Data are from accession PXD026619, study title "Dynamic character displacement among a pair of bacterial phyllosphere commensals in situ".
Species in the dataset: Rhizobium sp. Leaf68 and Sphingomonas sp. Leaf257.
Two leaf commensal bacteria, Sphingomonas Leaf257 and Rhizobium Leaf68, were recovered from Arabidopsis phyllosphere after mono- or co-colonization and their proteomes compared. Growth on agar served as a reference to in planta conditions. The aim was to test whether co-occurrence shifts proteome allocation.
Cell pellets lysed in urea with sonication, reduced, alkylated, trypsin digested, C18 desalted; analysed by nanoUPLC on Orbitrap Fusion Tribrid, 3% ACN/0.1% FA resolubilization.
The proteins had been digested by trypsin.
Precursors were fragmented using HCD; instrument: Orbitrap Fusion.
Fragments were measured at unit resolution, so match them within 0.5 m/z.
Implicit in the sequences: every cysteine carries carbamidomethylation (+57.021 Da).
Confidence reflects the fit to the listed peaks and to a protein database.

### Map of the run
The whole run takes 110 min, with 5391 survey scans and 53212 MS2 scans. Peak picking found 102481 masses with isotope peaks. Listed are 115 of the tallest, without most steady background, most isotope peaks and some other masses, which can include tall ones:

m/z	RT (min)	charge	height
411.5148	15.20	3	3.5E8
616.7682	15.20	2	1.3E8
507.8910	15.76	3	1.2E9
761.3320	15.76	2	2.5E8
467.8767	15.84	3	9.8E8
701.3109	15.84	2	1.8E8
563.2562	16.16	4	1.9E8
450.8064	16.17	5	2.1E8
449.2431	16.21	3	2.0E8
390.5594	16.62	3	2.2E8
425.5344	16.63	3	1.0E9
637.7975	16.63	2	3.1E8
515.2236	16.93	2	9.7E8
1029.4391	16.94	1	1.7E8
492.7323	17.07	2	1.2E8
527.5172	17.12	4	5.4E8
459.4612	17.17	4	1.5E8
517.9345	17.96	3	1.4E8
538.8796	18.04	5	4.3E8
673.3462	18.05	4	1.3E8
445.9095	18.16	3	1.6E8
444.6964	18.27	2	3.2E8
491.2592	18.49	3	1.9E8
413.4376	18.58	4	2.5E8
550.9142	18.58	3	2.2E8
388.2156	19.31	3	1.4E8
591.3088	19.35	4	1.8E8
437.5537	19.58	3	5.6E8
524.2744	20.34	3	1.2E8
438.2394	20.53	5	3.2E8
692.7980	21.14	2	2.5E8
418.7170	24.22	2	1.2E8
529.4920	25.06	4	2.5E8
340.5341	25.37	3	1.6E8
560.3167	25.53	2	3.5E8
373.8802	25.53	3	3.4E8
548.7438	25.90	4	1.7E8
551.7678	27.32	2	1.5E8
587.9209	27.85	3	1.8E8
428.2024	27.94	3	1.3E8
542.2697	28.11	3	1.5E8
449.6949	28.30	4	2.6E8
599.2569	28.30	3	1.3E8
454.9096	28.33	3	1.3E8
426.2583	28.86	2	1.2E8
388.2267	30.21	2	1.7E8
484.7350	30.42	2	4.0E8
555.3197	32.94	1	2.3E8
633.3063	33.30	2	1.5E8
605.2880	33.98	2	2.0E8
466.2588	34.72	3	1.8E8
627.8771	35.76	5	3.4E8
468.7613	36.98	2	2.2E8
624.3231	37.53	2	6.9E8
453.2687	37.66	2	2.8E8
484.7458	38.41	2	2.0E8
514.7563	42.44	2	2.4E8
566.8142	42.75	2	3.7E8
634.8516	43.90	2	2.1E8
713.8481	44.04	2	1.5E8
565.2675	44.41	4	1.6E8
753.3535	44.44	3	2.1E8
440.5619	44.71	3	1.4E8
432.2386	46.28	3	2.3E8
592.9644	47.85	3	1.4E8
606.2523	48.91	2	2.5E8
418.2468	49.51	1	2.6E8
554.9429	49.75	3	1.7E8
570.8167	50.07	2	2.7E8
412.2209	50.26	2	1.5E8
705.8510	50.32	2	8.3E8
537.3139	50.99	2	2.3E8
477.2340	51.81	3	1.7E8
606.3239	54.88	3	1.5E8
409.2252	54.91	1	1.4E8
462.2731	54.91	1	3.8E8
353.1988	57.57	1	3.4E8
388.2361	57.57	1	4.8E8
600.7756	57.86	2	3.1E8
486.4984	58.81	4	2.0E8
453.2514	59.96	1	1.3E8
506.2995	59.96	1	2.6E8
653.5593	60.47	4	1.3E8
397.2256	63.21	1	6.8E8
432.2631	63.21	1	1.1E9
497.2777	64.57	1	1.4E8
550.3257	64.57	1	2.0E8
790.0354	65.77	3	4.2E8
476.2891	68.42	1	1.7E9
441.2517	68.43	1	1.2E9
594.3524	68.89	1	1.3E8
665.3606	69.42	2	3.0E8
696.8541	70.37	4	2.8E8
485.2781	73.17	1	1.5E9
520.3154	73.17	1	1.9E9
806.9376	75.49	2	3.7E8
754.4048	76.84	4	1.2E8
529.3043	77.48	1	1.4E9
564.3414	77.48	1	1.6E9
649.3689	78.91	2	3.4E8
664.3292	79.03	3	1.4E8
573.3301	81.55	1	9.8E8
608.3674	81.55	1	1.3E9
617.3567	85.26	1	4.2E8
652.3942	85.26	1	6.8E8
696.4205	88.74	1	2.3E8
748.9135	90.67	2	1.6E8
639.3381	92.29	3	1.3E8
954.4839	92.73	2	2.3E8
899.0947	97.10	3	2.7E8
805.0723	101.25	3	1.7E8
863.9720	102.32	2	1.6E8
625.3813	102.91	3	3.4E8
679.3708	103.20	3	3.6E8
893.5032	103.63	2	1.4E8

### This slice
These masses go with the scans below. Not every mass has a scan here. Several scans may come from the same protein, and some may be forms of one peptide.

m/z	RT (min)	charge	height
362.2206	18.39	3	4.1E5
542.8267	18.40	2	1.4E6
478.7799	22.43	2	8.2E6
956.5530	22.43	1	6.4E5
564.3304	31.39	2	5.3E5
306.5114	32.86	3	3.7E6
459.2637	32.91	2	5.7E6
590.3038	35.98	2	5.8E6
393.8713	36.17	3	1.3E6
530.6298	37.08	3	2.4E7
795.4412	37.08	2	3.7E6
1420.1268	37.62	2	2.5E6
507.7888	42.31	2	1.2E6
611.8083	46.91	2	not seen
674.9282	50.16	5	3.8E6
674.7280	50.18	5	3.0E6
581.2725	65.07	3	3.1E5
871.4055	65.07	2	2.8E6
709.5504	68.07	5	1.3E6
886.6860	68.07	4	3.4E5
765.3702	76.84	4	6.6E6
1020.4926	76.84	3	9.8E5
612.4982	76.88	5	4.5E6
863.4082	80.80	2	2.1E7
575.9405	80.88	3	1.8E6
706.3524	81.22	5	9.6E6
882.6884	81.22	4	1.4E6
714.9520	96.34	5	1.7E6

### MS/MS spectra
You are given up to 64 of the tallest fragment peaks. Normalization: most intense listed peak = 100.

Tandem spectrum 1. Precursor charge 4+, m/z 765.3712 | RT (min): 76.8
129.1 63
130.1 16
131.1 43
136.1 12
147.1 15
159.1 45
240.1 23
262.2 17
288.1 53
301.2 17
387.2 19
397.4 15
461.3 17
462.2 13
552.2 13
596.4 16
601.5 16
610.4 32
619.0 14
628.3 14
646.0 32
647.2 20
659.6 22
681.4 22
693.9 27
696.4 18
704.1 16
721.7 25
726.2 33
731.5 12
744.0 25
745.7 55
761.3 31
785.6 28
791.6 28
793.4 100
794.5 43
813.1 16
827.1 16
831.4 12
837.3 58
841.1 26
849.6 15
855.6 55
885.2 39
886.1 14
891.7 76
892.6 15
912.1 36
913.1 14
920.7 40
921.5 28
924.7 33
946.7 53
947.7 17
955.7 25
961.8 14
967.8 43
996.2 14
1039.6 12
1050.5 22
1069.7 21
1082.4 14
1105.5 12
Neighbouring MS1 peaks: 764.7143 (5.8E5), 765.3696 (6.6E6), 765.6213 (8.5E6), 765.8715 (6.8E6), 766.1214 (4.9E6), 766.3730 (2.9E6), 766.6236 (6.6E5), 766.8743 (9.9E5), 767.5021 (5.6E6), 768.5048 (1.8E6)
Proposed peptide: SAEVYHYMTHAAQYGLSVEKPSFSLDK 99%
Protein: Dihydrolipoyl dehydrogenase (SB4_11535, A0A147ISF6, Sphingomonas sanguinis)
Peak assignments: 147.1 -> y1 +K, 262.2 -> y2 +D, 696.4 -> y6, 793.4 -> y7 +P, 397.4 -> y7²⁺, 461.3 -> y8²⁺ +K, 1050.5 -> y9 +E, 619.0 -> y11²⁺ +SV, 704.1 -> y13²⁺ +GL, 785.6 -> y14²⁺ +Y, 849.6 -> y15²⁺ +Q, 885.2 -> y16²⁺ +A, 920.7 -> y17²⁺ +A, 1039.6 -> y19²⁺ +TH, 1105.5 -> y20²⁺ +M, 791.6 -> y21³⁺ +Y, 837.3 -> y22³⁺ +H, 891.7 -> y23³⁺ +Y, 924.7 -> y24³⁺ +V, 967.8 -> y25³⁺ +E, 159.1 -> b2 +SA, 288.1 -> b3 +E, 387.2 -> b4 +V, 1082.4 -> b9, 610.4 -> b10²⁺ +H, 646.0 -> b11²⁺ +A, 681.4 -> b12²⁺ +A, 745.7 -> b13²⁺ +Q, 827.1 -> b14²⁺ +Y, 855.6 -> b15²⁺ +G, 912.1 -> b16²⁺ +L, 955.7 -> b17²⁺ +S, 1069.7 -> b19²⁺ +VE, 129.1 -> y1-H2O, 946.7 -> b17-H2O²⁺, 996.2 -> b18-H2O²⁺, 131.1 -> a2, 136.1 -> immonium Y, 794.5 -> y7 13C

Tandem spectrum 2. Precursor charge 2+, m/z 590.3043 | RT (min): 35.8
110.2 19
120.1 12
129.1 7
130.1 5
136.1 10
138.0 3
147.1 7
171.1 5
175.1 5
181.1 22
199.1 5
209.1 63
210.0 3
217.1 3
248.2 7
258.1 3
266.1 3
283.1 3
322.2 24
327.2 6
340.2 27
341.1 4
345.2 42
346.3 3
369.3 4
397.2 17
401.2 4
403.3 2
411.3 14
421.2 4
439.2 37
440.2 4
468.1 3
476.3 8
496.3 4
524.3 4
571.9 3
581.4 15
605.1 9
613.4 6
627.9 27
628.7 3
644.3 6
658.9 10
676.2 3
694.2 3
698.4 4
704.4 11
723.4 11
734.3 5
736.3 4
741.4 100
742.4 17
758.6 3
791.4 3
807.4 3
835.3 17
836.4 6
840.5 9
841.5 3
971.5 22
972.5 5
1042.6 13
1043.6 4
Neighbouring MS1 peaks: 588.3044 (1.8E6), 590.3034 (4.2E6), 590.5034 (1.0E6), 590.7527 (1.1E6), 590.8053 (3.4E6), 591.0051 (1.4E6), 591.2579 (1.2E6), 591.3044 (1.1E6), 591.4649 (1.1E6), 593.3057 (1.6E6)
Proposed peptide: HAMVPPAMPTK 99%
Protein: Dihydrolipoyl dehydrogenase (SB4_11535, A0A147ISF6, Sphingomonas sanguinis)
Peak assignments: 147.1 -> y1 +K, 248.2 -> y2 +T, 345.2 -> y3 +P, 476.3 -> y4 +M, 644.3 -> y6 +PA, 741.4 -> y7 +P, 840.5 -> y8 +V, 971.5 -> y9 +M, 1042.6 -> y10 +A, 209.1 -> b2 +HA, 340.2 -> b3 +M, 439.2 -> b4 +V, 704.4 -> b7 +PPA, 835.3 -> b8 +M, 129.1 -> y1-H2O, 327.2 -> y3-H2O, 723.4 -> y7-H2O, 322.2 -> b3-H2O, 421.2 -> b4-H2O, 181.1 -> a2, 411.3 -> a4, 807.4 -> a8, 581.4 -> p-H2O²⁺, 440.2 -> b4 13C, 742.4 -> y7 13C, 836.4 -> b8 13C, 841.5 -> y8 13C, 972.5 -> y9 13C, 1043.6 -> y10 13C

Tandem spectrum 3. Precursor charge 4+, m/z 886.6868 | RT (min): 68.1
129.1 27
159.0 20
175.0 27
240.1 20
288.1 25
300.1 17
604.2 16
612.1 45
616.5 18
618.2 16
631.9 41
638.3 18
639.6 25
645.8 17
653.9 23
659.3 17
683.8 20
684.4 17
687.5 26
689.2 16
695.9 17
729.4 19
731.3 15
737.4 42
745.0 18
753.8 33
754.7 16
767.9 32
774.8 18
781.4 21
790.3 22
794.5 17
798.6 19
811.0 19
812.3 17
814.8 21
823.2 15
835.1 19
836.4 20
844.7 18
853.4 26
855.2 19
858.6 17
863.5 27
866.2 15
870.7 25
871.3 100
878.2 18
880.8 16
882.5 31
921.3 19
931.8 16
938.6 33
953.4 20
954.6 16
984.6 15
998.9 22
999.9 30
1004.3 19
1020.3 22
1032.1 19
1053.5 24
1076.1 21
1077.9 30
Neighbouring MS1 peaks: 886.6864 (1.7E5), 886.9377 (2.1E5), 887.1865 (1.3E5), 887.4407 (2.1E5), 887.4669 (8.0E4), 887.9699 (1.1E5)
Proposed peptide: SAEVYHYM(ox)THAAQYGLSVEKPSFSLDKVVDR 99%
Protein: Dihydrolipoyl dehydrogenase (SB4_11535, A0A147ISF6, Sphingomonas sanguinis)
Peak assignments: 175.0 -> y1 +R, 616.5 -> y5, 731.3 -> y6 +D, 631.9 -> y11²⁺, 695.9 -> y12²⁺ +K, 853.4 -> y15²⁺ +SVE, 938.6 -> y17²⁺ +GL, 1020.3 -> y18²⁺ +Y, 159.0 -> b2 +SA, 288.1 -> b3 +E, 618.2 -> b10²⁺, 653.9 -> b11²⁺ +A, 753.8 -> b13²⁺ +AQ, 863.5 -> b15²⁺ +YG, 844.7 -> y7 or y15-H2O²⁺, 882.5 -> p-H2O⁴⁺

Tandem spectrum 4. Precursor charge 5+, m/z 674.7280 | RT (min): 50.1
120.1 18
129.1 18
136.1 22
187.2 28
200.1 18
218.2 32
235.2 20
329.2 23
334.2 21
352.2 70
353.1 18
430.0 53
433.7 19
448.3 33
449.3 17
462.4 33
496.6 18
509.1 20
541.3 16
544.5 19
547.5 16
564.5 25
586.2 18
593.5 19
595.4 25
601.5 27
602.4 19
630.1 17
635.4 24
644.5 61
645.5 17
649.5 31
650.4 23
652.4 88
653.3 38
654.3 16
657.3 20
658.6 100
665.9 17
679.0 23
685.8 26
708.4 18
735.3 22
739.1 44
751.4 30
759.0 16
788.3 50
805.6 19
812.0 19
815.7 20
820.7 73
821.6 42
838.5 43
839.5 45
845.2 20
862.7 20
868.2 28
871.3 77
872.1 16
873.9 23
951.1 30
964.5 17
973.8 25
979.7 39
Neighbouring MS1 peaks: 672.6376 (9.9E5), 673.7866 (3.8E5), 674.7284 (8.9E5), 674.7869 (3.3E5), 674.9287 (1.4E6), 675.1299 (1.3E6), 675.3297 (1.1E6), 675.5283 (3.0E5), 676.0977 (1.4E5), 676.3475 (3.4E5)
Proposed peptide: DVHPHAMDKGNIPGCTYSRPQVASVGFTEAK 99%
Protein: a variant or close relative of Dihydrolipoyl dehydrogenase (SB4_11535, A0A147ISF6, Sphingomonas sanguinis)
Peak assignments: 218.2 -> y2 +AK, 448.3 -> y4 +TE, 595.4 -> y5 +F, 652.4 -> y6 +G, 751.4 -> y7 +V, 838.5 -> y8 +S, 739.1 -> y14²⁺, 820.7 -> y15²⁺ +Y, 871.3 -> y16²⁺ +T, 951.1 -> y17²⁺ +C, 979.7 -> y18²⁺ +G, 352.2 -> b3 +DVH, 657.3 -> b6 +PHA, 788.3 -> b7 +M, 658.6 -> b12²⁺, 735.3 -> b14²⁺ +PG, 815.7 -> b15²⁺ +C, 129.1 -> y1-H2O, 635.4 -> y6-NH3, 334.2 -> b3-H2O, 187.2 -> a2, 329.2 -> y3-H2O or b6²⁺, 120.1 -> immonium F, 136.1 -> immonium Y, 353.1 -> b3 13C, 653.3 -> y6 13C

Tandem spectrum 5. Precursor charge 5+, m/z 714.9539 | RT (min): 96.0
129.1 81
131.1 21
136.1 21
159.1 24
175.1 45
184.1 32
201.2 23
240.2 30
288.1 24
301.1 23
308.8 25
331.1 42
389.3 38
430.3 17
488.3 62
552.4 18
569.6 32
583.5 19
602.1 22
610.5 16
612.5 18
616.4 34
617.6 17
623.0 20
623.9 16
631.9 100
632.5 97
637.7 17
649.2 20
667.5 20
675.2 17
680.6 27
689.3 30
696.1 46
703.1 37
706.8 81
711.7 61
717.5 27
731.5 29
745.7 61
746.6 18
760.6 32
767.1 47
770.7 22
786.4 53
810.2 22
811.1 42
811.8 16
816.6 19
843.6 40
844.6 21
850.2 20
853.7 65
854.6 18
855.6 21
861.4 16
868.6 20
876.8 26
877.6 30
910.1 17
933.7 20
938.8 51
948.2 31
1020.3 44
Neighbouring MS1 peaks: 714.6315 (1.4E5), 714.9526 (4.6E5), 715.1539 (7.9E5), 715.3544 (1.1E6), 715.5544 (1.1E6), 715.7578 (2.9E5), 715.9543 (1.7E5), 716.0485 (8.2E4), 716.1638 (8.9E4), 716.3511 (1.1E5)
Compared with scan 3, the neutral mass is about 27.02 Da heavier. The peaks in common include scan 3's y1, y5, y6, y12²⁺, y15²⁺, y17²⁺ and y18²⁺. Moved by the same mass, divided by the ion's charge: that scan's b11²⁺ to 667.5, b13²⁺ to 767.1, b15²⁺ to 876.8.
Proposed peptide: (carb)-SAEVYHYMTHAAQYGLSVEKPSFSLDKVVDR 75%
Protein: Dihydrolipoyl dehydrogenase (SB4_11535, A0A147ISF6, Sphingomonas sanguinis), if the peptide is right
Peak assignments: 175.1 -> y1 +R, 389.3 -> y3 +VD, 488.3 -> y4 +V, 616.4 -> y5 +K, 308.8 -> y5²⁺, 731.5 -> y6 +D, 583.5 -> y10²⁺, 696.1 -> y12²⁺ +KP, 760.6 -> y13²⁺ +E, 853.7 -> y15²⁺ +SV, 569.6 -> y15³⁺, 938.8 -> y17²⁺ +GL, 1020.3 -> y18²⁺ +Y, 680.6 -> y18³⁺, 131.1 -> b1 +(carb)-S, 331.1 -> b3 +AE, 430.3 -> b4 +V, 667.5 -> b11²⁺, 703.1 -> b12²⁺ +A, 767.1 -> b13²⁺ +Q, 876.8 -> b15²⁺ +YG, 933.7 -> b16²⁺ +L, 184.1 -> b2-H2O, 631.9 -> b10²⁺ or y11²⁺, 770.7 -> y21³⁺ or b20³⁺, 810.2 -> y14²⁺ or y22-H2O³⁺, 910.1 -> y16²⁺ or b24³⁺, 711.7 -> p-H2O⁵⁺, 136.1 -> immonium Y, 617.6 -> y5 13C

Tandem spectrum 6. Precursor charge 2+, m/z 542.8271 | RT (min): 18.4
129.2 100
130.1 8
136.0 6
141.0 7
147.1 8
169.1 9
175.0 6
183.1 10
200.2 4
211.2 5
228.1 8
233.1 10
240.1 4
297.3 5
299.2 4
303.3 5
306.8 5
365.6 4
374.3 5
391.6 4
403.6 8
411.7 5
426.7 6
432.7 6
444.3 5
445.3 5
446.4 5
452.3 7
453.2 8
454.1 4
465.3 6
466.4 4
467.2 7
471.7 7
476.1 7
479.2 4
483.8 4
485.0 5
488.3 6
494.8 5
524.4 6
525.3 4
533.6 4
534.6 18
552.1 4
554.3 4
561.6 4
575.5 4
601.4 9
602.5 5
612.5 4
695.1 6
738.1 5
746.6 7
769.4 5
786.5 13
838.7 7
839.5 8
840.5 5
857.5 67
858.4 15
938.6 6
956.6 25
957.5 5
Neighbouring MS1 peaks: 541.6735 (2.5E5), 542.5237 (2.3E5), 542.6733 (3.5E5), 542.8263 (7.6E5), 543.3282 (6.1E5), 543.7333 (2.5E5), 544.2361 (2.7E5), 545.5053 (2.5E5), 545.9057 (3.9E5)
Proposed peptide: KVAGQLNAGVK 99%
Protein: Dihydrolipoyl dehydrogenase (SB4_11535, A0A147ISF6, Sphingomonas sanguinis)
Peak assignments: 147.1 -> y1 +K, 303.3 -> y3 +GV, 374.3 -> y4 +A, 488.3 -> y5 +N, 601.4 -> y6 +L, 786.5 -> y8 +GQ, 857.5 -> y9 +A, 956.6 -> y10 +V, 228.1 -> b2 +KV, 299.2 -> b3 +A, 839.5 -> b9, 938.6 -> b10 +V, 129.2 -> y1-H2O, 211.2 -> b2-NH3, 467.2 -> b5-NH3, 200.2 -> a2, 602.5 -> y6 13C, 858.4 -> y9 13C, 957.5 -> y10 13C

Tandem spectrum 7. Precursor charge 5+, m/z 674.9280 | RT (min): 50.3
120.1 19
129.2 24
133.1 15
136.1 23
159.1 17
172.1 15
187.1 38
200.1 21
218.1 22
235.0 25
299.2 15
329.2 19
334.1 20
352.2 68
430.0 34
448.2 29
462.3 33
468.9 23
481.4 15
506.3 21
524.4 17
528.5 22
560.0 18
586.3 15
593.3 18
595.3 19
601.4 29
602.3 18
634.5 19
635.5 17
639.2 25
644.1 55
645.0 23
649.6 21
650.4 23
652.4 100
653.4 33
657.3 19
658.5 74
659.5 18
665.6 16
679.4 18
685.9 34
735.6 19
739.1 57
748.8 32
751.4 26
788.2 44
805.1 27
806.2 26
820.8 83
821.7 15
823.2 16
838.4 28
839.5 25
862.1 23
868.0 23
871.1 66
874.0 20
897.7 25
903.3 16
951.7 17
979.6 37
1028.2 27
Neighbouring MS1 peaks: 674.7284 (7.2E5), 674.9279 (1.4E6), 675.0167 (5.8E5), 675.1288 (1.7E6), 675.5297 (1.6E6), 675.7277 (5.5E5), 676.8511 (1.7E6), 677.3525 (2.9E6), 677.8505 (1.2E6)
Proposed peptide: DVHPHAMDKGNIPGCTYSRPQVASVGFTEAK via the M+1 peak 95%
Protein: a variant or close relative of Dihydrolipoyl dehydrogenase (SB4_11535, A0A147ISF6, Sphingomonas sanguinis)
Peak assignments: 218.1 -> y2 +AK, 448.2 -> y4 +TE, 595.3 -> y5 +F, 652.4 -> y6 +G, 751.4 -> y7 +V, 838.4 -> y8 +S, 739.1 -> y14²⁺, 820.8 -> y15²⁺ +Y, 871.1 -> y16²⁺ +T, 979.6 -> y18²⁺ +GC, 1028.2 -> y19²⁺ +P, 685.9 -> y19³⁺, 352.2 -> b3 +DVH, 586.3 -> b5 +PH, 657.3 -> b6 +A, 903.3 -> b8 +MD, 658.5 -> b12²⁺, 735.6 -> b14²⁺ +PG, 200.1 -> y2-H2O, 334.1 -> b3-H2O, 187.1 -> a2, 329.2 -> y3-H2O or b6²⁺, 788.2 -> b21³⁺ or b7, 120.1 -> immonium F, 136.1 -> immonium Y, 653.4 -> y6 13C

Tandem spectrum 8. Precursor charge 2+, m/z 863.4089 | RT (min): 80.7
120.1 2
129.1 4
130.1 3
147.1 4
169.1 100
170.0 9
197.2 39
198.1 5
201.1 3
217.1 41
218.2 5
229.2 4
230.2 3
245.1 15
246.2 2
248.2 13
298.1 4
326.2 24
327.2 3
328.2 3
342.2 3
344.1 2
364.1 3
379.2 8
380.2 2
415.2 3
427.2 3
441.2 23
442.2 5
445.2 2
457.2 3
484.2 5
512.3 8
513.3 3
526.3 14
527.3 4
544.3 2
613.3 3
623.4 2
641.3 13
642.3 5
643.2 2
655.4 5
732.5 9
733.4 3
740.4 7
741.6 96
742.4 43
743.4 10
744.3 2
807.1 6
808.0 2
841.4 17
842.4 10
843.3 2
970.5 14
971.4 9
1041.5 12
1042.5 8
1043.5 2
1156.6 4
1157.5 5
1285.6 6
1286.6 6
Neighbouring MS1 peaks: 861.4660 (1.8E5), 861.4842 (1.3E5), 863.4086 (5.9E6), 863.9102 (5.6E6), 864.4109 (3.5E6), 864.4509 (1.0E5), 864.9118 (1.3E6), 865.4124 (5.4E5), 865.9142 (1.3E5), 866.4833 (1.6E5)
Proposed peptide: IMPVEDAEVSEFMTK 99%
Protein: Dihydrolipoyl dehydrogenase (SB4_11535, A0A147ISF6, Sphingomonas sanguinis)
Peak assignments: 147.1 -> y1 +K, 248.2 -> y2 +T, 379.2 -> y3 +M, 526.3 -> y4 +F, 655.4 -> y5 +E, 742.4 -> y6 +S, 841.4 -> y7 +V, 970.5 -> y8 +E, 1041.5 -> y9 +A, 1156.6 -> y10 +D, 1285.6 -> y11 +E, 741.6 -> y13²⁺ +PV, 807.1 -> y14²⁺ +M, 245.1 -> b2 +IM, 342.2 -> b3 +P, 441.2 -> b4 +V, 129.1 -> y1-H2O, 512.3 -> y9-H2O²⁺, 732.5 -> y13-H2O²⁺, 217.1 -> a2, 120.1 -> immonium F, 380.2 -> y3 13C, 442.2 -> b4 13C, 527.3 -> y4 13C, 743.4 -> y6 13C, 842.4 -> y7 13C, 971.4 -> y8 13C, 1042.5 -> y9 13C, 1286.6 -> y11 13C

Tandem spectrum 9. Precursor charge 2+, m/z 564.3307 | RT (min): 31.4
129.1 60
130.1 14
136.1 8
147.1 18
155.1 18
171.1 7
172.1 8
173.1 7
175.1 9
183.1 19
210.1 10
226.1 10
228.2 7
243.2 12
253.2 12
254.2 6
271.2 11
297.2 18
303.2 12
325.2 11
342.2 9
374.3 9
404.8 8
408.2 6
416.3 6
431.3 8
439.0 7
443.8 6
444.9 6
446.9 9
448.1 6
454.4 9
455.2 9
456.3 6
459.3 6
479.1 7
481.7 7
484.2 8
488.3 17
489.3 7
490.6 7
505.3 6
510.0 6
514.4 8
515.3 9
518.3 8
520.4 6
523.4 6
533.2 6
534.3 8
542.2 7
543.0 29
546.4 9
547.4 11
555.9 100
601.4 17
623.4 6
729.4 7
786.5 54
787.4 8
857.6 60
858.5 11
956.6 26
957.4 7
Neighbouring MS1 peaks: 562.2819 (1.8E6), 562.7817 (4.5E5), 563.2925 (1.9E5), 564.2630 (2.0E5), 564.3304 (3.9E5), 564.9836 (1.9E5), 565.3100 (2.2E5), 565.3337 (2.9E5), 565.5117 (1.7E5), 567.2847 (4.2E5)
Against scan 6, the neutral mass is about 43.01 Da heavier. Recurring here: scan 6's y1, y3, y4, y5, y6, y8, y9 and y10. Moved by the same mass: scan 6's b2 to 271.2, b3 to 342.2.
Proposed peptide: (carb)-KVAGQLNAGVK 90%
Protein: Dihydrolipoyl dehydrogenase (SB4_11535, A0A147ISF6, Sphingomonas sanguinis)
Peak assignments: 147.1 -> y1 +K, 303.2 -> y3 +GV, 374.3 -> y4 +A, 488.3 -> y5 +N, 601.4 -> y6 +L, 729.4 -> y7 +Q, 786.5 -> y8 +G, 857.6 -> y9 +A, 956.6 -> y10 +V, 172.1 -> b1 +(carb)-K, 271.2 -> b2 +V, 342.2 -> b3 +A, 129.1 -> y1-H2O, 228.2 -> y2-H2O, 253.2 -> b2-H2O, 325.2 -> b3-NH3, 623.4 -> b6-NH3, 243.2 -> a2, 489.3 -> y5 13C, 787.4 -> y8 13C, 858.5 -> y9 13C, 957.4 -> y10 13C

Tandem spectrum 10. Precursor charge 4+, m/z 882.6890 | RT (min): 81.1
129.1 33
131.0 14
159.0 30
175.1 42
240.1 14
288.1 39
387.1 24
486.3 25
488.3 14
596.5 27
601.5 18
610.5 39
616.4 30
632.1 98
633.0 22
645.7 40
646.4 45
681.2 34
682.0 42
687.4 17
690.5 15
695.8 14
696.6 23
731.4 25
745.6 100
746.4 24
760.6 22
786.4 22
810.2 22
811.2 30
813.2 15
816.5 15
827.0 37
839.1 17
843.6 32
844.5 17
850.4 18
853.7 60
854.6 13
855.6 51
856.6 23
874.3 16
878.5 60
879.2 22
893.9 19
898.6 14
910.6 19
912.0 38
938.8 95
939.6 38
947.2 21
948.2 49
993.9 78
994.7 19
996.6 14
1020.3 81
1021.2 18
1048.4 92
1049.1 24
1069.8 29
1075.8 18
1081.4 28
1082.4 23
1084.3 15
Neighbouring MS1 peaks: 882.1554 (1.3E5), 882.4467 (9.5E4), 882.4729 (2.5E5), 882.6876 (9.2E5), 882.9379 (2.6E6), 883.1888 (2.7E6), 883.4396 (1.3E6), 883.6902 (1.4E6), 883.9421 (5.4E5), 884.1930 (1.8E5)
Against scan 3, the neutral mass is about 15.99 Da lighter. The peaks in common include scan 3's b3, y1, y5, y6, y11²⁺, y15²⁺, y17²⁺ and y18²⁺. Shifted by that mass, divided by the ion's charge: that scan's b10²⁺ to 610.5, b11²⁺ to 645.7, b13²⁺ to 745.6, b15²⁺ to 855.6.
Proposed peptide: SAEVYHYMTHAAQYGLSVEKPSFSLDKVVDR 99%
Protein: Dihydrolipoyl dehydrogenase (SB4_11535, A0A147ISF6, Sphingomonas sanguinis)
Peak assignments: 175.1 -> y1 +R, 488.3 -> y4 +VVD, 616.4 -> y5 +K, 731.4 -> y6 +D, 632.1 -> y11²⁺, 760.6 -> y13²⁺ +EK, 853.7 -> y15²⁺ +SV, 938.8 -> y17²⁺ +GL, 1020.3 -> y18²⁺ +Y, 1084.3 -> y19²⁺ +Q, 816.5 -> y22³⁺ +HAA, 948.2 -> y25³⁺ +YMT, 993.9 -> y26³⁺ +H, 159.0 -> b2 +SA, 288.1 -> b3 +E, 387.1 -> b4 +V, 687.4 -> b6 +YH, 850.4 -> b7 +Y, 610.5 -> b10²⁺ +MTH, 645.7 -> b11²⁺ +A, 745.6 -> b13²⁺ +AQ, 827.0 -> b14²⁺ +Y, 855.6 -> b15²⁺ +G, 912.0 -> b16²⁺ +L, 1069.8 -> b19²⁺ +SVE, 131.0 -> a2, 810.2 -> y14²⁺ or y22-H2O³⁺, 878.5 -> p-H2O⁴⁺

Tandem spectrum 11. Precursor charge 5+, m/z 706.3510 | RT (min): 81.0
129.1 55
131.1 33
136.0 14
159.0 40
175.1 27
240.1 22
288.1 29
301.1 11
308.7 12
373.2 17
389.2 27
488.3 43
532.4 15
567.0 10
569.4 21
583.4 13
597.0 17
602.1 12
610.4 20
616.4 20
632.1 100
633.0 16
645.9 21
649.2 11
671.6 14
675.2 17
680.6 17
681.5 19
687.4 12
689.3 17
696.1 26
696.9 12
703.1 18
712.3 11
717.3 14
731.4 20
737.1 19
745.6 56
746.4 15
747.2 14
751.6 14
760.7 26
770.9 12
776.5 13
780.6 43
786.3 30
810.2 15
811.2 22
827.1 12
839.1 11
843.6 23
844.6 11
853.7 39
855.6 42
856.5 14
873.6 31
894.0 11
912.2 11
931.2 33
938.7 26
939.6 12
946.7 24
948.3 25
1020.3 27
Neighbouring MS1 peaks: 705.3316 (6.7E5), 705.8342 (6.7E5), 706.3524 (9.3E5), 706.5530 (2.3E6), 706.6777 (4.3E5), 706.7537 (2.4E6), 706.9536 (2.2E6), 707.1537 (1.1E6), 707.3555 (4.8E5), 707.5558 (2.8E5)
The same neutral mass as scan 10, at another charge and at about the same time. The peaks in common include scan 10's y4, y5, y6, y11²⁺, y13²⁺, y15²⁺, y17²⁺ and y18²⁺.
Proposed peptide: SAEVYHYMTHAAQYGLSVEKPSFSLDKVVDR 99%
Protein: Dihydrolipoyl dehydrogenase (SB4_11535, A0A147ISF6, Sphingomonas sanguinis)
Peak assignments: 175.1 -> y1 +R, 389.2 -> y3 +VD, 488.3 -> y4 +V, 616.4 -> y5 +K, 308.7 -> y5²⁺, 731.4 -> y6 +D, 583.4 -> y10²⁺, 632.1 -> y11²⁺ +P, 696.1 -> y12²⁺ +K, 760.7 -> y13²⁺ +E, 853.7 -> y15²⁺ +SV, 938.7 -> y17²⁺ +GL, 1020.3 -> y18²⁺ +Y, 159.0 -> b2 +SA, 288.1 -> b3 +E, 610.4 -> b10²⁺, 645.9 -> b11²⁺ +A, 681.5 -> b12²⁺ +A, 745.6 -> b13²⁺ +Q, 827.1 -> b14²⁺ +Y, 855.6 -> b15²⁺ +G, 912.2 -> b16²⁺ +L, 131.1 -> a2, 136.0 -> immonium Y

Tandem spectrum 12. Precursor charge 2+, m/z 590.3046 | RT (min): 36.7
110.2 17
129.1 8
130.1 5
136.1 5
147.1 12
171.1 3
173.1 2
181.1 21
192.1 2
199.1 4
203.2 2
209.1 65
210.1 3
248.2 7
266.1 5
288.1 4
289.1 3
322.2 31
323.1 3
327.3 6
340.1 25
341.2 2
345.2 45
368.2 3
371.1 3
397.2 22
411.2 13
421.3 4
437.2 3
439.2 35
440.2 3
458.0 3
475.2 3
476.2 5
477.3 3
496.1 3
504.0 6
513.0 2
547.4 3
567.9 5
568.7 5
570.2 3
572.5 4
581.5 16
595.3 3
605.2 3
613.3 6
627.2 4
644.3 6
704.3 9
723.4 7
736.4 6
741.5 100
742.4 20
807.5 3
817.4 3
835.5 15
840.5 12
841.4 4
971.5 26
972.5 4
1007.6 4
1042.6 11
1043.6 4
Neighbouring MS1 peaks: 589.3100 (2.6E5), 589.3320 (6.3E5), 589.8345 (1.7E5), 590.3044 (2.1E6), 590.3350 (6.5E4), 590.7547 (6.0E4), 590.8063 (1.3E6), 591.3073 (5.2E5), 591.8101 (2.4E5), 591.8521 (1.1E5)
Same precursor as scan 2. Shared peaks include that scan's y2, y3, y4, y6, y7, y8, y9 and y10.
Proposed peptide: HAMVPPAMPTK 99%
Protein: Dihydrolipoyl dehydrogenase (SB4_11535, A0A147ISF6, Sphingomonas sanguinis)
Peak assignments: 147.1 -> y1 +K, 248.2 -> y2 +T, 345.2 -> y3 +P, 476.2 -> y4 +M, 547.4 -> y5 +A, 644.3 -> y6 +P, 741.5 -> y7 +P, 840.5 -> y8 +V, 971.5 -> y9 +M, 1042.6 -> y10 +A, 209.1 -> b2 +HA, 340.1 -> b3 +M, 439.2 -> b4 +V, 704.3 -> b7 +PPA, 835.5 -> b8 +M, 129.1 -> y1-H2O, 327.3 -> y3-H2O, 723.4 -> y7-H2O, 322.2 -> b3-H2O, 421.3 -> b4-H2O, 817.4 -> b8-H2O, 181.1 -> a2, 411.2 -> a4, 807.5 -> a8, 581.5 -> p-H2O²⁺, 440.2 -> b4 13C, 742.4 -> y7 13C, 841.4 -> y8 13C, 972.5 -> y9 13C, 1043.6 -> y10 13C

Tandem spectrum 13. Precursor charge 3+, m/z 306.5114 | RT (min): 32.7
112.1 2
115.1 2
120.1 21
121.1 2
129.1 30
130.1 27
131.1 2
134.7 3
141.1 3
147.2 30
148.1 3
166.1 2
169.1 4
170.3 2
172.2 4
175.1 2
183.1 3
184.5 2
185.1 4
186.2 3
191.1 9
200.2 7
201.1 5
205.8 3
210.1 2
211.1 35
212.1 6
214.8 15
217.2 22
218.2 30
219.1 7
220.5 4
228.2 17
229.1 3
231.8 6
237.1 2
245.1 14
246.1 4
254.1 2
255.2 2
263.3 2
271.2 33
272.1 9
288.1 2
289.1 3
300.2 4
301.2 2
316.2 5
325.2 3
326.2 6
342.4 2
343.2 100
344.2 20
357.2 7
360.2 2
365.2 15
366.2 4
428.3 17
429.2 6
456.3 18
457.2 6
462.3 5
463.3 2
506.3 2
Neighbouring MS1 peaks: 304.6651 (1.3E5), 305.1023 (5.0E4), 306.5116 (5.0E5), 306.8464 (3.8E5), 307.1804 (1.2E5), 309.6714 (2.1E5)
Proposed peptide: ARDLPFAK 90%
Protein: Dihydrolipoyl dehydrogenase (SB4_11535, A0A147ISF6, Sphingomonas sanguinis)
Peak assignments: 147.2 -> y1 +K, 218.2 -> y2 +A, 365.2 -> y3 +F, 462.3 -> y4 +P, 228.2 -> b2 +AR, 343.2 -> b3 +D, 456.3 -> b4 +L, 129.1 -> y1-H2O, 211.1 -> b2-NH3, 325.2 -> b3-H2O, 120.1 -> immonium F, 366.2 -> y3 13C, 457.2 -> b4 13C

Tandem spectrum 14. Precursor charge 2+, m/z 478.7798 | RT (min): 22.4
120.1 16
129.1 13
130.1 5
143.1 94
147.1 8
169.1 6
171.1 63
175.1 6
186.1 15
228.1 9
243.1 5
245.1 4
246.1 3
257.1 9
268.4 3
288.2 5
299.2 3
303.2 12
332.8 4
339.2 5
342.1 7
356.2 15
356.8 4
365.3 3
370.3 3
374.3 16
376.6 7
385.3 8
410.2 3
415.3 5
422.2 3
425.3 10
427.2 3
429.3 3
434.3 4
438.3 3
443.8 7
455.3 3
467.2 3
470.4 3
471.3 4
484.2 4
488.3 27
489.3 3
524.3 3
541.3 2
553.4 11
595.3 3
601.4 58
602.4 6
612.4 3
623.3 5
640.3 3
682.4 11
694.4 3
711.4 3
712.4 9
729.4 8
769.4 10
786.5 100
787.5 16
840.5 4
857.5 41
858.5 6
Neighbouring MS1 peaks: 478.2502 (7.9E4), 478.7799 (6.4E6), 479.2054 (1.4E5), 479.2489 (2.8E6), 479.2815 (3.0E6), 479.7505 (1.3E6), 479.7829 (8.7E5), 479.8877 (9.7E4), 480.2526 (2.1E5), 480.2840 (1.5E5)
Against scan 6, this peptide measures about 128.09 Da lighter. The peaks in common include scan 6's y1, y3, y4, y5, y6, y8 and y9. Shifted by that mass: that scan's b3 to 171.1 (b2 here).
Proposed peptide: VAGQLNAGVK 99%
Protein: Dihydrolipoyl dehydrogenase (SB4_11535, A0A147ISF6, Sphingomonas sanguinis)
Peak assignments: 147.1 -> y1 +K, 246.1 -> y2 +V, 303.2 -> y3 +G, 374.3 -> y4 +A, 488.3 -> y5 +N, 601.4 -> y6 +L, 729.4 -> y7 +Q, 786.5 -> y8 +G, 857.5 -> y9 +A, 429.3 -> y9²⁺, 171.1 -> b2 +VA, 228.1 -> b3 +G, 356.2 -> b4 +Q, 129.1 -> y1-H2O, 471.3 -> y5-NH3, 712.4 -> y7-NH3, 769.4 -> y8-NH3, 840.5 -> y9-NH3, 339.2 -> b4-NH3, 694.4 -> b8-NH3, 143.1 -> a2, 489.3 -> y5 13C, 602.4 -> y6 13C, 787.5 -> y8 13C, 858.5 -> y9 13C

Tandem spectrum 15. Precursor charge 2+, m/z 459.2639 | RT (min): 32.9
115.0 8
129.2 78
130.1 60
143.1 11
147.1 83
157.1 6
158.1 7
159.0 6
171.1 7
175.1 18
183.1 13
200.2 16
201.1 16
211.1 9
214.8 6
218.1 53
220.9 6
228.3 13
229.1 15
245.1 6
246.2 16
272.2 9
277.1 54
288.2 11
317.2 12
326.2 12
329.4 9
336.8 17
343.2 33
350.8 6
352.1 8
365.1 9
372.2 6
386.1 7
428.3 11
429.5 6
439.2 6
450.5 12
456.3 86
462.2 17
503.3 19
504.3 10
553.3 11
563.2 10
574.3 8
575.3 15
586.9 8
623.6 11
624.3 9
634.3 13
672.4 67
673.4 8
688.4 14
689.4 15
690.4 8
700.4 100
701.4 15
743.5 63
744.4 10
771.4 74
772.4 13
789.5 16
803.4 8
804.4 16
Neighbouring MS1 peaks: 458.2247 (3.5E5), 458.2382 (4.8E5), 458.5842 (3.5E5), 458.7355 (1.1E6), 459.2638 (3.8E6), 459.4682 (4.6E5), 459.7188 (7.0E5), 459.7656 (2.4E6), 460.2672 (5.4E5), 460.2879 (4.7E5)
The same neutral mass as scan 13, at another charge and at about the same time. Recurring here: that scan's b2, b3, b4, y1, y2, y3 and y4.
Proposed peptide: ARDLPFAK 95%
Protein: Dihydrolipoyl dehydrogenase (SB4_11535, A0A147ISF6, Sphingomonas sanguinis)
Peak assignments: 147.1 -> y1 +K, 218.1 -> y2 +A, 365.1 -> y3 +F, 462.2 -> y4 +P, 575.3 -> y5 +L, 288.2 -> y5²⁺, 690.4 -> y6 +D, 228.3 -> b2 +AR, 343.2 -> b3 +D, 456.3 -> b4 +L, 553.3 -> b5 +P, 277.1 -> b5²⁺, 700.4 -> b6 +F, 350.8 -> b6²⁺, 771.4 -> b7 +A, 129.2 -> y1-H2O, 211.1 -> b2-NH3, 326.2 -> b3-NH3, 439.2 -> b4-NH3, 428.3 -> a4, 200.2 -> a2 or y2-H2O, 450.5 -> p-H2O²⁺, 701.4 -> b6 13C, 772.4 -> b7 13C

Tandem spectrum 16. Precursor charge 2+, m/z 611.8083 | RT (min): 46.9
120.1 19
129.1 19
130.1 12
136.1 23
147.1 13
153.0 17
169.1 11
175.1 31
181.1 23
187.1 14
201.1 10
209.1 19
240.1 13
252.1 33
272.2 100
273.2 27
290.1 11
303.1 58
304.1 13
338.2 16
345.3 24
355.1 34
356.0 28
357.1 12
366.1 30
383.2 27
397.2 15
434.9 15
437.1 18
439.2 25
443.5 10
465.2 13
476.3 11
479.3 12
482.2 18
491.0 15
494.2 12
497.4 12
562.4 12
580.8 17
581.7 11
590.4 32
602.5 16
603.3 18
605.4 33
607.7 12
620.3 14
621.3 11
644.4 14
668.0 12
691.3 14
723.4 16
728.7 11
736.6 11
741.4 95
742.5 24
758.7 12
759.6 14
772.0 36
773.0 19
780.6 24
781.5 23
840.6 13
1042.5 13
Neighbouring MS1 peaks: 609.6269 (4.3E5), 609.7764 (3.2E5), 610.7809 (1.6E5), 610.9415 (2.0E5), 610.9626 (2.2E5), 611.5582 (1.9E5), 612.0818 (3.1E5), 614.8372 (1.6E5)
Relative to scan 12, this peptide measures about 43.01 Da heavier. Shared peaks include scan 12's y1, y3, y4, y6, y7, y8 and y10. Moved by the same mass: that scan's b2 to 252.1, b3 to 383.2, b4 to 482.2.
Proposed peptide: (carb)-HAMVPPAMPTK 90%
Protein: Dihydrolipoyl dehydrogenase (SB4_11535, A0A147ISF6, Sphingomonas sanguinis)
Peak assignments: 147.1 -> y1 +K, 345.3 -> y3 +PT, 476.3 -> y4 +M, 644.4 -> y6 +PA, 741.4 -> y7 +P, 840.6 -> y8 +V, 1042.5 -> y10 +AM, 181.1 -> b1 +(carb)-H, 252.1 -> b2 +A, 383.2 -> b3 +M, 482.2 -> b4 +V, 129.1 -> y1-H2O, 723.4 -> y7-H2O, 153.0 -> a1, 355.1 -> a3, 742.5 -> y7 13C

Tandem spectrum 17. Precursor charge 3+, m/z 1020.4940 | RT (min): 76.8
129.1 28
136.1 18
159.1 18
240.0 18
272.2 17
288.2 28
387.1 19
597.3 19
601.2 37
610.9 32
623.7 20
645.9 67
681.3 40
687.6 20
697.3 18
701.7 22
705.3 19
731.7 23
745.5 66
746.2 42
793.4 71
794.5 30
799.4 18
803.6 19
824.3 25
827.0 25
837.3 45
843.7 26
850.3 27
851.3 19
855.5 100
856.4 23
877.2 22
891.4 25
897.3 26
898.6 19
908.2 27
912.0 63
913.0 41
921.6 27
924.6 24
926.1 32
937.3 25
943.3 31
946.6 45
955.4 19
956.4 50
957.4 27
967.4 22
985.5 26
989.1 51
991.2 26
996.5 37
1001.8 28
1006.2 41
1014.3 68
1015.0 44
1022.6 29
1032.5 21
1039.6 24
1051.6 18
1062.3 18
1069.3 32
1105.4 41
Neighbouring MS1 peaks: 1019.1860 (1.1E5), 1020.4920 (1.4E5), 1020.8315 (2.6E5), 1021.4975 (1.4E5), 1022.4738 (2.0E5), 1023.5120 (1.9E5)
Proposed peptide: SAEVYHYMTHAAQYGLSVEKPSFSLDK via the M+1 peak 99%
Protein: Dihydrolipoyl dehydrogenase (SB4_11535, A0A147ISF6, Sphingomonas sanguinis)
Peak assignments: 793.4 -> y7, 921.6 -> y8 +K, 989.1 -> y18²⁺, 1039.6 -> y19²⁺ +T, 1105.4 -> y20²⁺ +M, 837.3 -> y22³⁺ +HY, 924.6 -> y24³⁺ +VY, 159.1 -> b2 +SA, 288.2 -> b3 +E, 387.1 -> b4 +V, 850.3 -> b7 +YHY, 645.9 -> b11²⁺, 681.3 -> b12²⁺ +A, 745.5 -> b13²⁺ +Q, 827.0 -> b14²⁺ +Y, 855.5 -> b15²⁺ +G, 912.0 -> b16²⁺ +L, 955.4 -> b17²⁺ +S, 1069.3 -> b19²⁺ +VE, 129.1 -> y1-H2O, 1032.5 -> y9-H2O, 946.6 -> b17-H2O²⁺, 1014.3 -> p-H2O³⁺, 136.1 -> immonium Y, 794.5 -> y7 13C, 851.3 -> b7 13C

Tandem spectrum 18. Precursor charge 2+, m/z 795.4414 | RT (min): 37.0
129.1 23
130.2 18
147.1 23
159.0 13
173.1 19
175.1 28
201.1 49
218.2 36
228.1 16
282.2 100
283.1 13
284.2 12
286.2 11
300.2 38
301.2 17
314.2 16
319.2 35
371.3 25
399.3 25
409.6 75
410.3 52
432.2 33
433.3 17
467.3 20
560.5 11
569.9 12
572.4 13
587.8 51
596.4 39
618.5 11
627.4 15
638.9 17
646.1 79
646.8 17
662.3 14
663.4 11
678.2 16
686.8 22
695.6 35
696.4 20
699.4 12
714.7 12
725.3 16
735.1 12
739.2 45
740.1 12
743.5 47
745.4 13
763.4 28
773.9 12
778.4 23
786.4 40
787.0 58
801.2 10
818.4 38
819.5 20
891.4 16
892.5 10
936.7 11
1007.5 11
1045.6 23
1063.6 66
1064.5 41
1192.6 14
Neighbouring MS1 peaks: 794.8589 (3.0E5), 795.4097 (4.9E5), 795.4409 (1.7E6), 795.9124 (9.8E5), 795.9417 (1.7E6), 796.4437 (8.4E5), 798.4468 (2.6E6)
Proposed peptide: LSVVQGDKTTELTAK 99%
Protein: Dihydrolipoyl dehydrogenase (SB4_11535, A0A147ISF6, Sphingomonas sanguinis)
Peak assignments: 147.1 -> y1 +K, 218.2 -> y2 +A, 319.2 -> y3 +T, 432.2 -> y4 +L, 662.3 -> y6 +TE, 763.4 -> y7 +T, 891.4 -> y8 +K, 1063.6 -> y10 +GD, 596.4 -> y11²⁺ +Q, 646.1 -> y12²⁺ +V, 695.6 -> y13²⁺ +V, 739.2 -> y14²⁺ +S, 201.1 -> b2 +LS, 300.2 -> b3 +V, 399.3 -> b4 +V, 699.4 -> b7 +QGD, 129.1 -> y1-H2O, 745.4 -> y7-H2O, 1045.6 -> y10-H2O, 282.2 -> b3-H2O, 173.1 -> a2, 371.3 -> a4, 786.4 -> p-H2O²⁺, 892.5 -> y8 13C, 1064.5 -> y10 13C

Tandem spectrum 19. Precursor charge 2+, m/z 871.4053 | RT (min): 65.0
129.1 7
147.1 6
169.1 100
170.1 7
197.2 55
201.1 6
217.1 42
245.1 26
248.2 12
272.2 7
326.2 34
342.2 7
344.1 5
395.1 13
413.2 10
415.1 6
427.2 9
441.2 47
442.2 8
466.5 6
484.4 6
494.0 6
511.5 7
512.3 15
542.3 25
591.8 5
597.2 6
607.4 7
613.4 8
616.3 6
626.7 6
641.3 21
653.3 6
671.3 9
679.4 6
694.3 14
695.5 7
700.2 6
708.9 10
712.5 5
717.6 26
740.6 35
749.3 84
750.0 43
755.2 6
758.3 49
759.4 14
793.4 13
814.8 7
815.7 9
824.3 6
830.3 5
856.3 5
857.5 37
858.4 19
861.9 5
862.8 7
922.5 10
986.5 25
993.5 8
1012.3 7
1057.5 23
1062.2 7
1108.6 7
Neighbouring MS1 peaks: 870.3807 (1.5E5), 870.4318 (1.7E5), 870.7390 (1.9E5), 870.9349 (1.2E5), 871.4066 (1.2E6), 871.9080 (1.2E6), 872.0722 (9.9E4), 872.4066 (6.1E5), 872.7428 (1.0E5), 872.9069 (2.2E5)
Against scan 8, this peptide measures about 15.99 Da heavier. Recurring here: that scan's b2, b3, b4, y1 and y2. Moved by the same mass: scan 8's y3 to 395.1, y4 to 542.3, y5 to 671.3, y6 to 758.3, y7 to 857.5.
Proposed peptide: IMPVEDAEVSEFM(ox)TK 99%
Protein: Dihydrolipoyl dehydrogenase (SB4_11535, A0A147ISF6, Sphingomonas sanguinis)
Peak assignments: 147.1 -> y1 +K, 248.2 -> y2 +T, 395.1 -> y3 +M(ox), 542.3 -> y4 +F, 671.3 -> y5 +E, 758.3 -> y6 +S, 857.5 -> y7 +V, 986.5 -> y8 +E, 1057.5 -> y9 +A, 749.3 -> y13²⁺, 814.8 -> y14²⁺ +M, 245.1 -> b2 +IM, 342.2 -> b3 +P, 441.2 -> b4 +V, 129.1 -> y1-H2O, 653.3 -> y5-H2O, 217.1 -> a2, 413.2 -> a4, 442.2 -> b4 13C, 759.4 -> y6 13C, 858.4 -> y7 13C

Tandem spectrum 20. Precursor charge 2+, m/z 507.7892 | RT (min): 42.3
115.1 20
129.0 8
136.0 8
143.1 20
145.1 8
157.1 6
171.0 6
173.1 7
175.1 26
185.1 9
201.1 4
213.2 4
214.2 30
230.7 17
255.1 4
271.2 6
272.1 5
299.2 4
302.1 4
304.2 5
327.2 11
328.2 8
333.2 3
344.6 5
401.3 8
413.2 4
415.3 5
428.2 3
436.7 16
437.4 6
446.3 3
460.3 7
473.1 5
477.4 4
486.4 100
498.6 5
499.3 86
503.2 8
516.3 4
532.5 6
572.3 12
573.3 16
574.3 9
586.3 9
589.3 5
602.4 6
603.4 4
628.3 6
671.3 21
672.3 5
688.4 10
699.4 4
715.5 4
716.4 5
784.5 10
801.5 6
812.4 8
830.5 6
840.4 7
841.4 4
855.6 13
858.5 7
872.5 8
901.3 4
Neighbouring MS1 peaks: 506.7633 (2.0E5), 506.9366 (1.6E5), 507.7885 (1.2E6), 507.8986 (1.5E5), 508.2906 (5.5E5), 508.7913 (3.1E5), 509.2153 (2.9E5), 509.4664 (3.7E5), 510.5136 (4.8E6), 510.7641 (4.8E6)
Proposed peptide: (carb)-VAIVERER 85%
Protein: Dihydrolipoyl dehydrogenase (SB4_11535, A0A147ISF6, Sphingomonas sanguinis)
Peak assignments: 175.1 -> y1 +R, 304.2 -> y2 +E, 460.3 -> y3 +R, 589.3 -> y4 +E, 688.4 -> y5 +V, 801.5 -> y6 +I, 401.3 -> y6²⁺, 872.5 -> y7 +A, 143.1 -> b1 +(carb)-V, 214.2 -> b2 +A, 327.2 -> b3 +I, 840.4 -> b7, 157.1 -> y1-H2O, 572.3 -> y4-NH3, 671.3 -> y5-NH3, 784.5 -> y6-NH3, 855.6 -> y7-NH3, 115.1 -> a1, 299.2 -> a3, 812.4 -> a7, 672.3 -> y5-NH3 13C, 841.4 -> b7 13C

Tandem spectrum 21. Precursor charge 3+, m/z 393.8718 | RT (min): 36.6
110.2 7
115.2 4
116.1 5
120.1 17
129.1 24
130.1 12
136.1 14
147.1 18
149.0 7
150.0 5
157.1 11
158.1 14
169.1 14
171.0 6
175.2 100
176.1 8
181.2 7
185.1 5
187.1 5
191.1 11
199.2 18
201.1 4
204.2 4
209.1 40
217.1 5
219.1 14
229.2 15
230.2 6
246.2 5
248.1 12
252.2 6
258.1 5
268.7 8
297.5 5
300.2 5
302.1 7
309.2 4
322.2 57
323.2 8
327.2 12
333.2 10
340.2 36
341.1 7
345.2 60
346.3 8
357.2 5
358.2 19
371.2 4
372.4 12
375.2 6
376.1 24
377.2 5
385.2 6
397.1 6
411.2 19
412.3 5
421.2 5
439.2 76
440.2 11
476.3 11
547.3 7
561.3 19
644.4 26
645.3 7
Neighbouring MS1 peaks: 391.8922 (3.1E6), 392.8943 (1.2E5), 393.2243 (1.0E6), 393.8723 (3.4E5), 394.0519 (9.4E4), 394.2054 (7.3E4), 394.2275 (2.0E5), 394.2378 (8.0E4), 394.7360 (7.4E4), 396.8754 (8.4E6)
Same neutral mass as scan 2, in a different charge state. The peaks in common include scan 2's b2, b3, b4, y1, y2, y3, y4 and y6.
Proposed peptide: HAMVPPAMPTK 99%
Protein: Dihydrolipoyl dehydrogenase (SB4_11535, A0A147ISF6, Sphingomonas sanguinis)
Peak assignments: 147.1 -> y1 +K, 248.1 -> y2 +T, 345.2 -> y3 +P, 476.3 -> y4 +M, 547.3 -> y5 +A, 644.4 -> y6 +P, 371.2 -> y7²⁺ +P, 209.1 -> b2 +HA, 340.2 -> b3 +M, 439.2 -> b4 +V, 268.7 -> b5²⁺ +P, 129.1 -> y1-H2O, 327.2 -> y3-H2O, 191.1 -> b2-H2O, 181.2 -> a2, 411.2 -> a4, 322.2 -> b3-H2O or y6²⁺, 440.2 -> b4 13C, 645.3 -> y6 13C

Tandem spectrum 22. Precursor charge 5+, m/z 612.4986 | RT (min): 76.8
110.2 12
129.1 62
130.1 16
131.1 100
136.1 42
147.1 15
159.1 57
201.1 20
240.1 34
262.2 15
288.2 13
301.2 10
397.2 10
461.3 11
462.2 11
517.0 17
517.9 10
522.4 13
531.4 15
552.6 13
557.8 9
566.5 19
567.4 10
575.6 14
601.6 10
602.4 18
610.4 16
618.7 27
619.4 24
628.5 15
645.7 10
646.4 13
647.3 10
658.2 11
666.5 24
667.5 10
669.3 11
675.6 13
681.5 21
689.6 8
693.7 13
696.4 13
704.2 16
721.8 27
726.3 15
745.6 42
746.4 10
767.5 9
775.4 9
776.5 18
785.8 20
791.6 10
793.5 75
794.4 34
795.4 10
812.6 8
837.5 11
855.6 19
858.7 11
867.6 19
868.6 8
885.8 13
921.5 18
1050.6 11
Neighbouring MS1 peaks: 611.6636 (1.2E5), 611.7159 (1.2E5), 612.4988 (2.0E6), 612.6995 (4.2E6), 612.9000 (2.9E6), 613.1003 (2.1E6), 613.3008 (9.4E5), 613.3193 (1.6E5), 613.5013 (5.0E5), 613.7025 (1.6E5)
Same neutral mass as scan 1, at another charge and at about the same time. Shared peaks include scan 1's b15²⁺, y1, y2, y6, y7, y8²⁺, y9 and y13²⁺.
Proposed peptide: SAEVYHYMTHAAQYGLSVEKPSFSLDK 99%
Protein: Dihydrolipoyl dehydrogenase (SB4_11535, A0A147ISF6, Sphingomonas sanguinis)
Peak assignments: 147.1 -> y1 +K, 262.2 -> y2 +D, 696.4 -> y6, 793.5 -> y7 +P, 921.5 -> y8 +K, 461.3 -> y8²⁺, 1050.6 -> y9 +E, 575.6 -> y10²⁺ +V, 675.6 -> y12²⁺ +LS, 704.2 -> y13²⁺ +G, 159.1 -> b2 +SA, 288.2 -> b3 +E, 610.4 -> b10²⁺, 681.5 -> b12²⁺ +AA, 745.6 -> b13²⁺ +Q, 855.6 -> b15²⁺ +YG, 129.1 -> y1-H2O, 669.3 -> b6-H2O, 131.1 -> a2, 785.8 -> y14²⁺ or y21-H2O³⁺, 110.2 -> immonium H, 136.1 -> immonium Y, 794.4 -> y7 13C

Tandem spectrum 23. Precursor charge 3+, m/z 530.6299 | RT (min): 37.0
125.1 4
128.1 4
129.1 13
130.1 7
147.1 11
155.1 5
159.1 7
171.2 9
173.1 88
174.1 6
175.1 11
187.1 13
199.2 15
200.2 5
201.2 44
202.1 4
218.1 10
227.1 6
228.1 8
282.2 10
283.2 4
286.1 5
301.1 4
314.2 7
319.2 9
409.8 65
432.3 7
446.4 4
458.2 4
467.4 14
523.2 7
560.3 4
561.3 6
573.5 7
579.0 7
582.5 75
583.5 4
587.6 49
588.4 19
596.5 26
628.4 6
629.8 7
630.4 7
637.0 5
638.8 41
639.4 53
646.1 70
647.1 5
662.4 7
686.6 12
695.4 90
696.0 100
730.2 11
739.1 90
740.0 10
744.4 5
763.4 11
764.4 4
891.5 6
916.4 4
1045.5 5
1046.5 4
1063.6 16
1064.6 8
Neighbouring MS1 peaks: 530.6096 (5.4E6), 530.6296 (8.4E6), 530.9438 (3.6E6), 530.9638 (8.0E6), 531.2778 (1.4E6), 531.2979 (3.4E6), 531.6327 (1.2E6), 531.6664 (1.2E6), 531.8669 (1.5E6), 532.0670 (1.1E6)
Same neutral mass as scan 18, at another charge and at about the same time. Recurring here: scan 18's y6, y7, y8, y10, y11²⁺, y12²⁺, y13²⁺ and y14²⁺.
Proposed peptide: LSVVQGDKTTELTAK 99%
Protein: Dihydrolipoyl dehydrogenase (SB4_11535, A0A147ISF6, Sphingomonas sanguinis)
Peak assignments: 147.1 -> y1 +K, 218.1 -> y2 +A, 319.2 -> y3 +T, 432.3 -> y4 +L, 561.3 -> y5 +E, 662.4 -> y6 +T, 763.4 -> y7 +T, 891.5 -> y8 +K, 446.4 -> y8²⁺, 1063.6 -> y10 +GD, 596.5 -> y11²⁺ +Q, 646.1 -> y12²⁺ +V, 695.4 -> y13²⁺ +V, 739.1 -> y14²⁺ +S, 201.2 -> b2 +LS, 129.1 -> y1-H2O, 301.1 -> y3-H2O, 282.2 -> b3-H2O, 173.1 -> a2, 686.6 -> y13-H2O²⁺ or b13²⁺, 764.4 -> y7 13C, 1064.6 -> y10 13C

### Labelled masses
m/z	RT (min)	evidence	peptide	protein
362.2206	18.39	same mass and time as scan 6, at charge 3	KVAGQLNAGVK	Dihydrolipoyl dehydrogenase (A0A147ISF6)
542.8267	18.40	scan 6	KVAGQLNAGVK	Dihydrolipoyl dehydrogenase (A0A147ISF6)
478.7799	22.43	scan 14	VAGQLNAGVK	Dihydrolipoyl dehydrogenase (A0A147ISF6)
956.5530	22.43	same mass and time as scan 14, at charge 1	VAGQLNAGVK	Dihydrolipoyl dehydrogenase (A0A147ISF6)
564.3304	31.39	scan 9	(carb)-KVAGQLNAGVK	Dihydrolipoyl dehydrogenase (A0A147ISF6)
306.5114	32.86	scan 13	ARDLPFAK	Dihydrolipoyl dehydrogenase (A0A147ISF6)
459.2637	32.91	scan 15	ARDLPFAK	Dihydrolipoyl dehydrogenase (A0A147ISF6)
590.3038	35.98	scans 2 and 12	HAMVPPAMPTK	Dihydrolipoyl dehydrogenase (A0A147ISF6)
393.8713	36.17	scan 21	HAMVPPAMPTK	Dihydrolipoyl dehydrogenase (A0A147ISF6)
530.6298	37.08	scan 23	LSVVQGDKTTELTAK	Dihydrolipoyl dehydrogenase (A0A147ISF6)
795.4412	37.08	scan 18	LSVVQGDKTTELTAK	Dihydrolipoyl dehydrogenase (A0A147ISF6)
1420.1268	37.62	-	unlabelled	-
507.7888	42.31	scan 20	(carb)-VAIVERER	Dihydrolipoyl dehydrogenase (A0A147ISF6)
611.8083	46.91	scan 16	(carb)-HAMVPPAMPTK	Dihydrolipoyl dehydrogenase (A0A147ISF6)
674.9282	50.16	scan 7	DVHPHAMDKGNIPGCTYSRPQVASVGFTEAK via the M+1 peak	a variant or close relative of Dihydrolipoyl dehydrogenase (A0A147ISF6)
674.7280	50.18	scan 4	DVHPHAMDKGNIPGCTYSRPQVASVGFTEAK	a variant or close relative of Dihydrolipoyl dehydrogenase (A0A147ISF6)
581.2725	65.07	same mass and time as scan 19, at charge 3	IMPVEDAEVSEFM(ox)TK	Dihydrolipoyl dehydrogenase (A0A147ISF6)
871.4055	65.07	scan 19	IMPVEDAEVSEFM(ox)TK	Dihydrolipoyl dehydrogenase (A0A147ISF6)
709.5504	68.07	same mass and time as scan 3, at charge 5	SAEVYHYM(ox)THAAQYGLSVEKPSFSLDKVVDR	Dihydrolipoyl dehydrogenase (A0A147ISF6)
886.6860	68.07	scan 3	SAEVYHYM(ox)THAAQYGLSVEKPSFSLDKVVDR	Dihydrolipoyl dehydrogenase (A0A147ISF6)
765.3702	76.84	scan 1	SAEVYHYMTHAAQYGLSVEKPSFSLDK	Dihydrolipoyl dehydrogenase (A0A147ISF6)
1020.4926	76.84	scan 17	SAEVYHYMTHAAQYGLSVEKPSFSLDK via the M+1 peak	Dihydrolipoyl dehydrogenase (A0A147ISF6)
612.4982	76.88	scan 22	SAEVYHYMTHAAQYGLSVEKPSFSLDK	Dihydrolipoyl dehydrogenase (A0A147ISF6)
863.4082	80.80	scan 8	IMPVEDAEVSEFMTK	Dihydrolipoyl dehydrogenase (A0A147ISF6)
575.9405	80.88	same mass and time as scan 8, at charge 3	IMPVEDAEVSEFMTK	Dihydrolipoyl dehydrogenase (A0A147ISF6)
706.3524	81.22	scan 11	SAEVYHYMTHAAQYGLSVEKPSFSLDKVVDR	Dihydrolipoyl dehydrogenase (A0A147ISF6)
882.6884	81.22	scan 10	SAEVYHYMTHAAQYGLSVEKPSFSLDKVVDR	Dihydrolipoyl dehydrogenase (A0A147ISF6)
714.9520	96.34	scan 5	(carb)-SAEVYHYMTHAAQYGLSVEKPSFSLDKVVDR (uncertain)	Dihydrolipoyl dehydrogenase (A0A147ISF6), if the peptide is right

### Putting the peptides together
- Scans 1, 2, 3, 4, 6, 7, 8, 9, 10, 11, 12, 13, 14, 15, 16, 17, 18, 19, 20, 21, 22 and 23: 10 peptides of Dihydrolipoyl dehydrogenase (SB4_11535, A0A147ISF6, Sphingomonas sanguinis) or of its close relatives. Scan 5 may belong here too.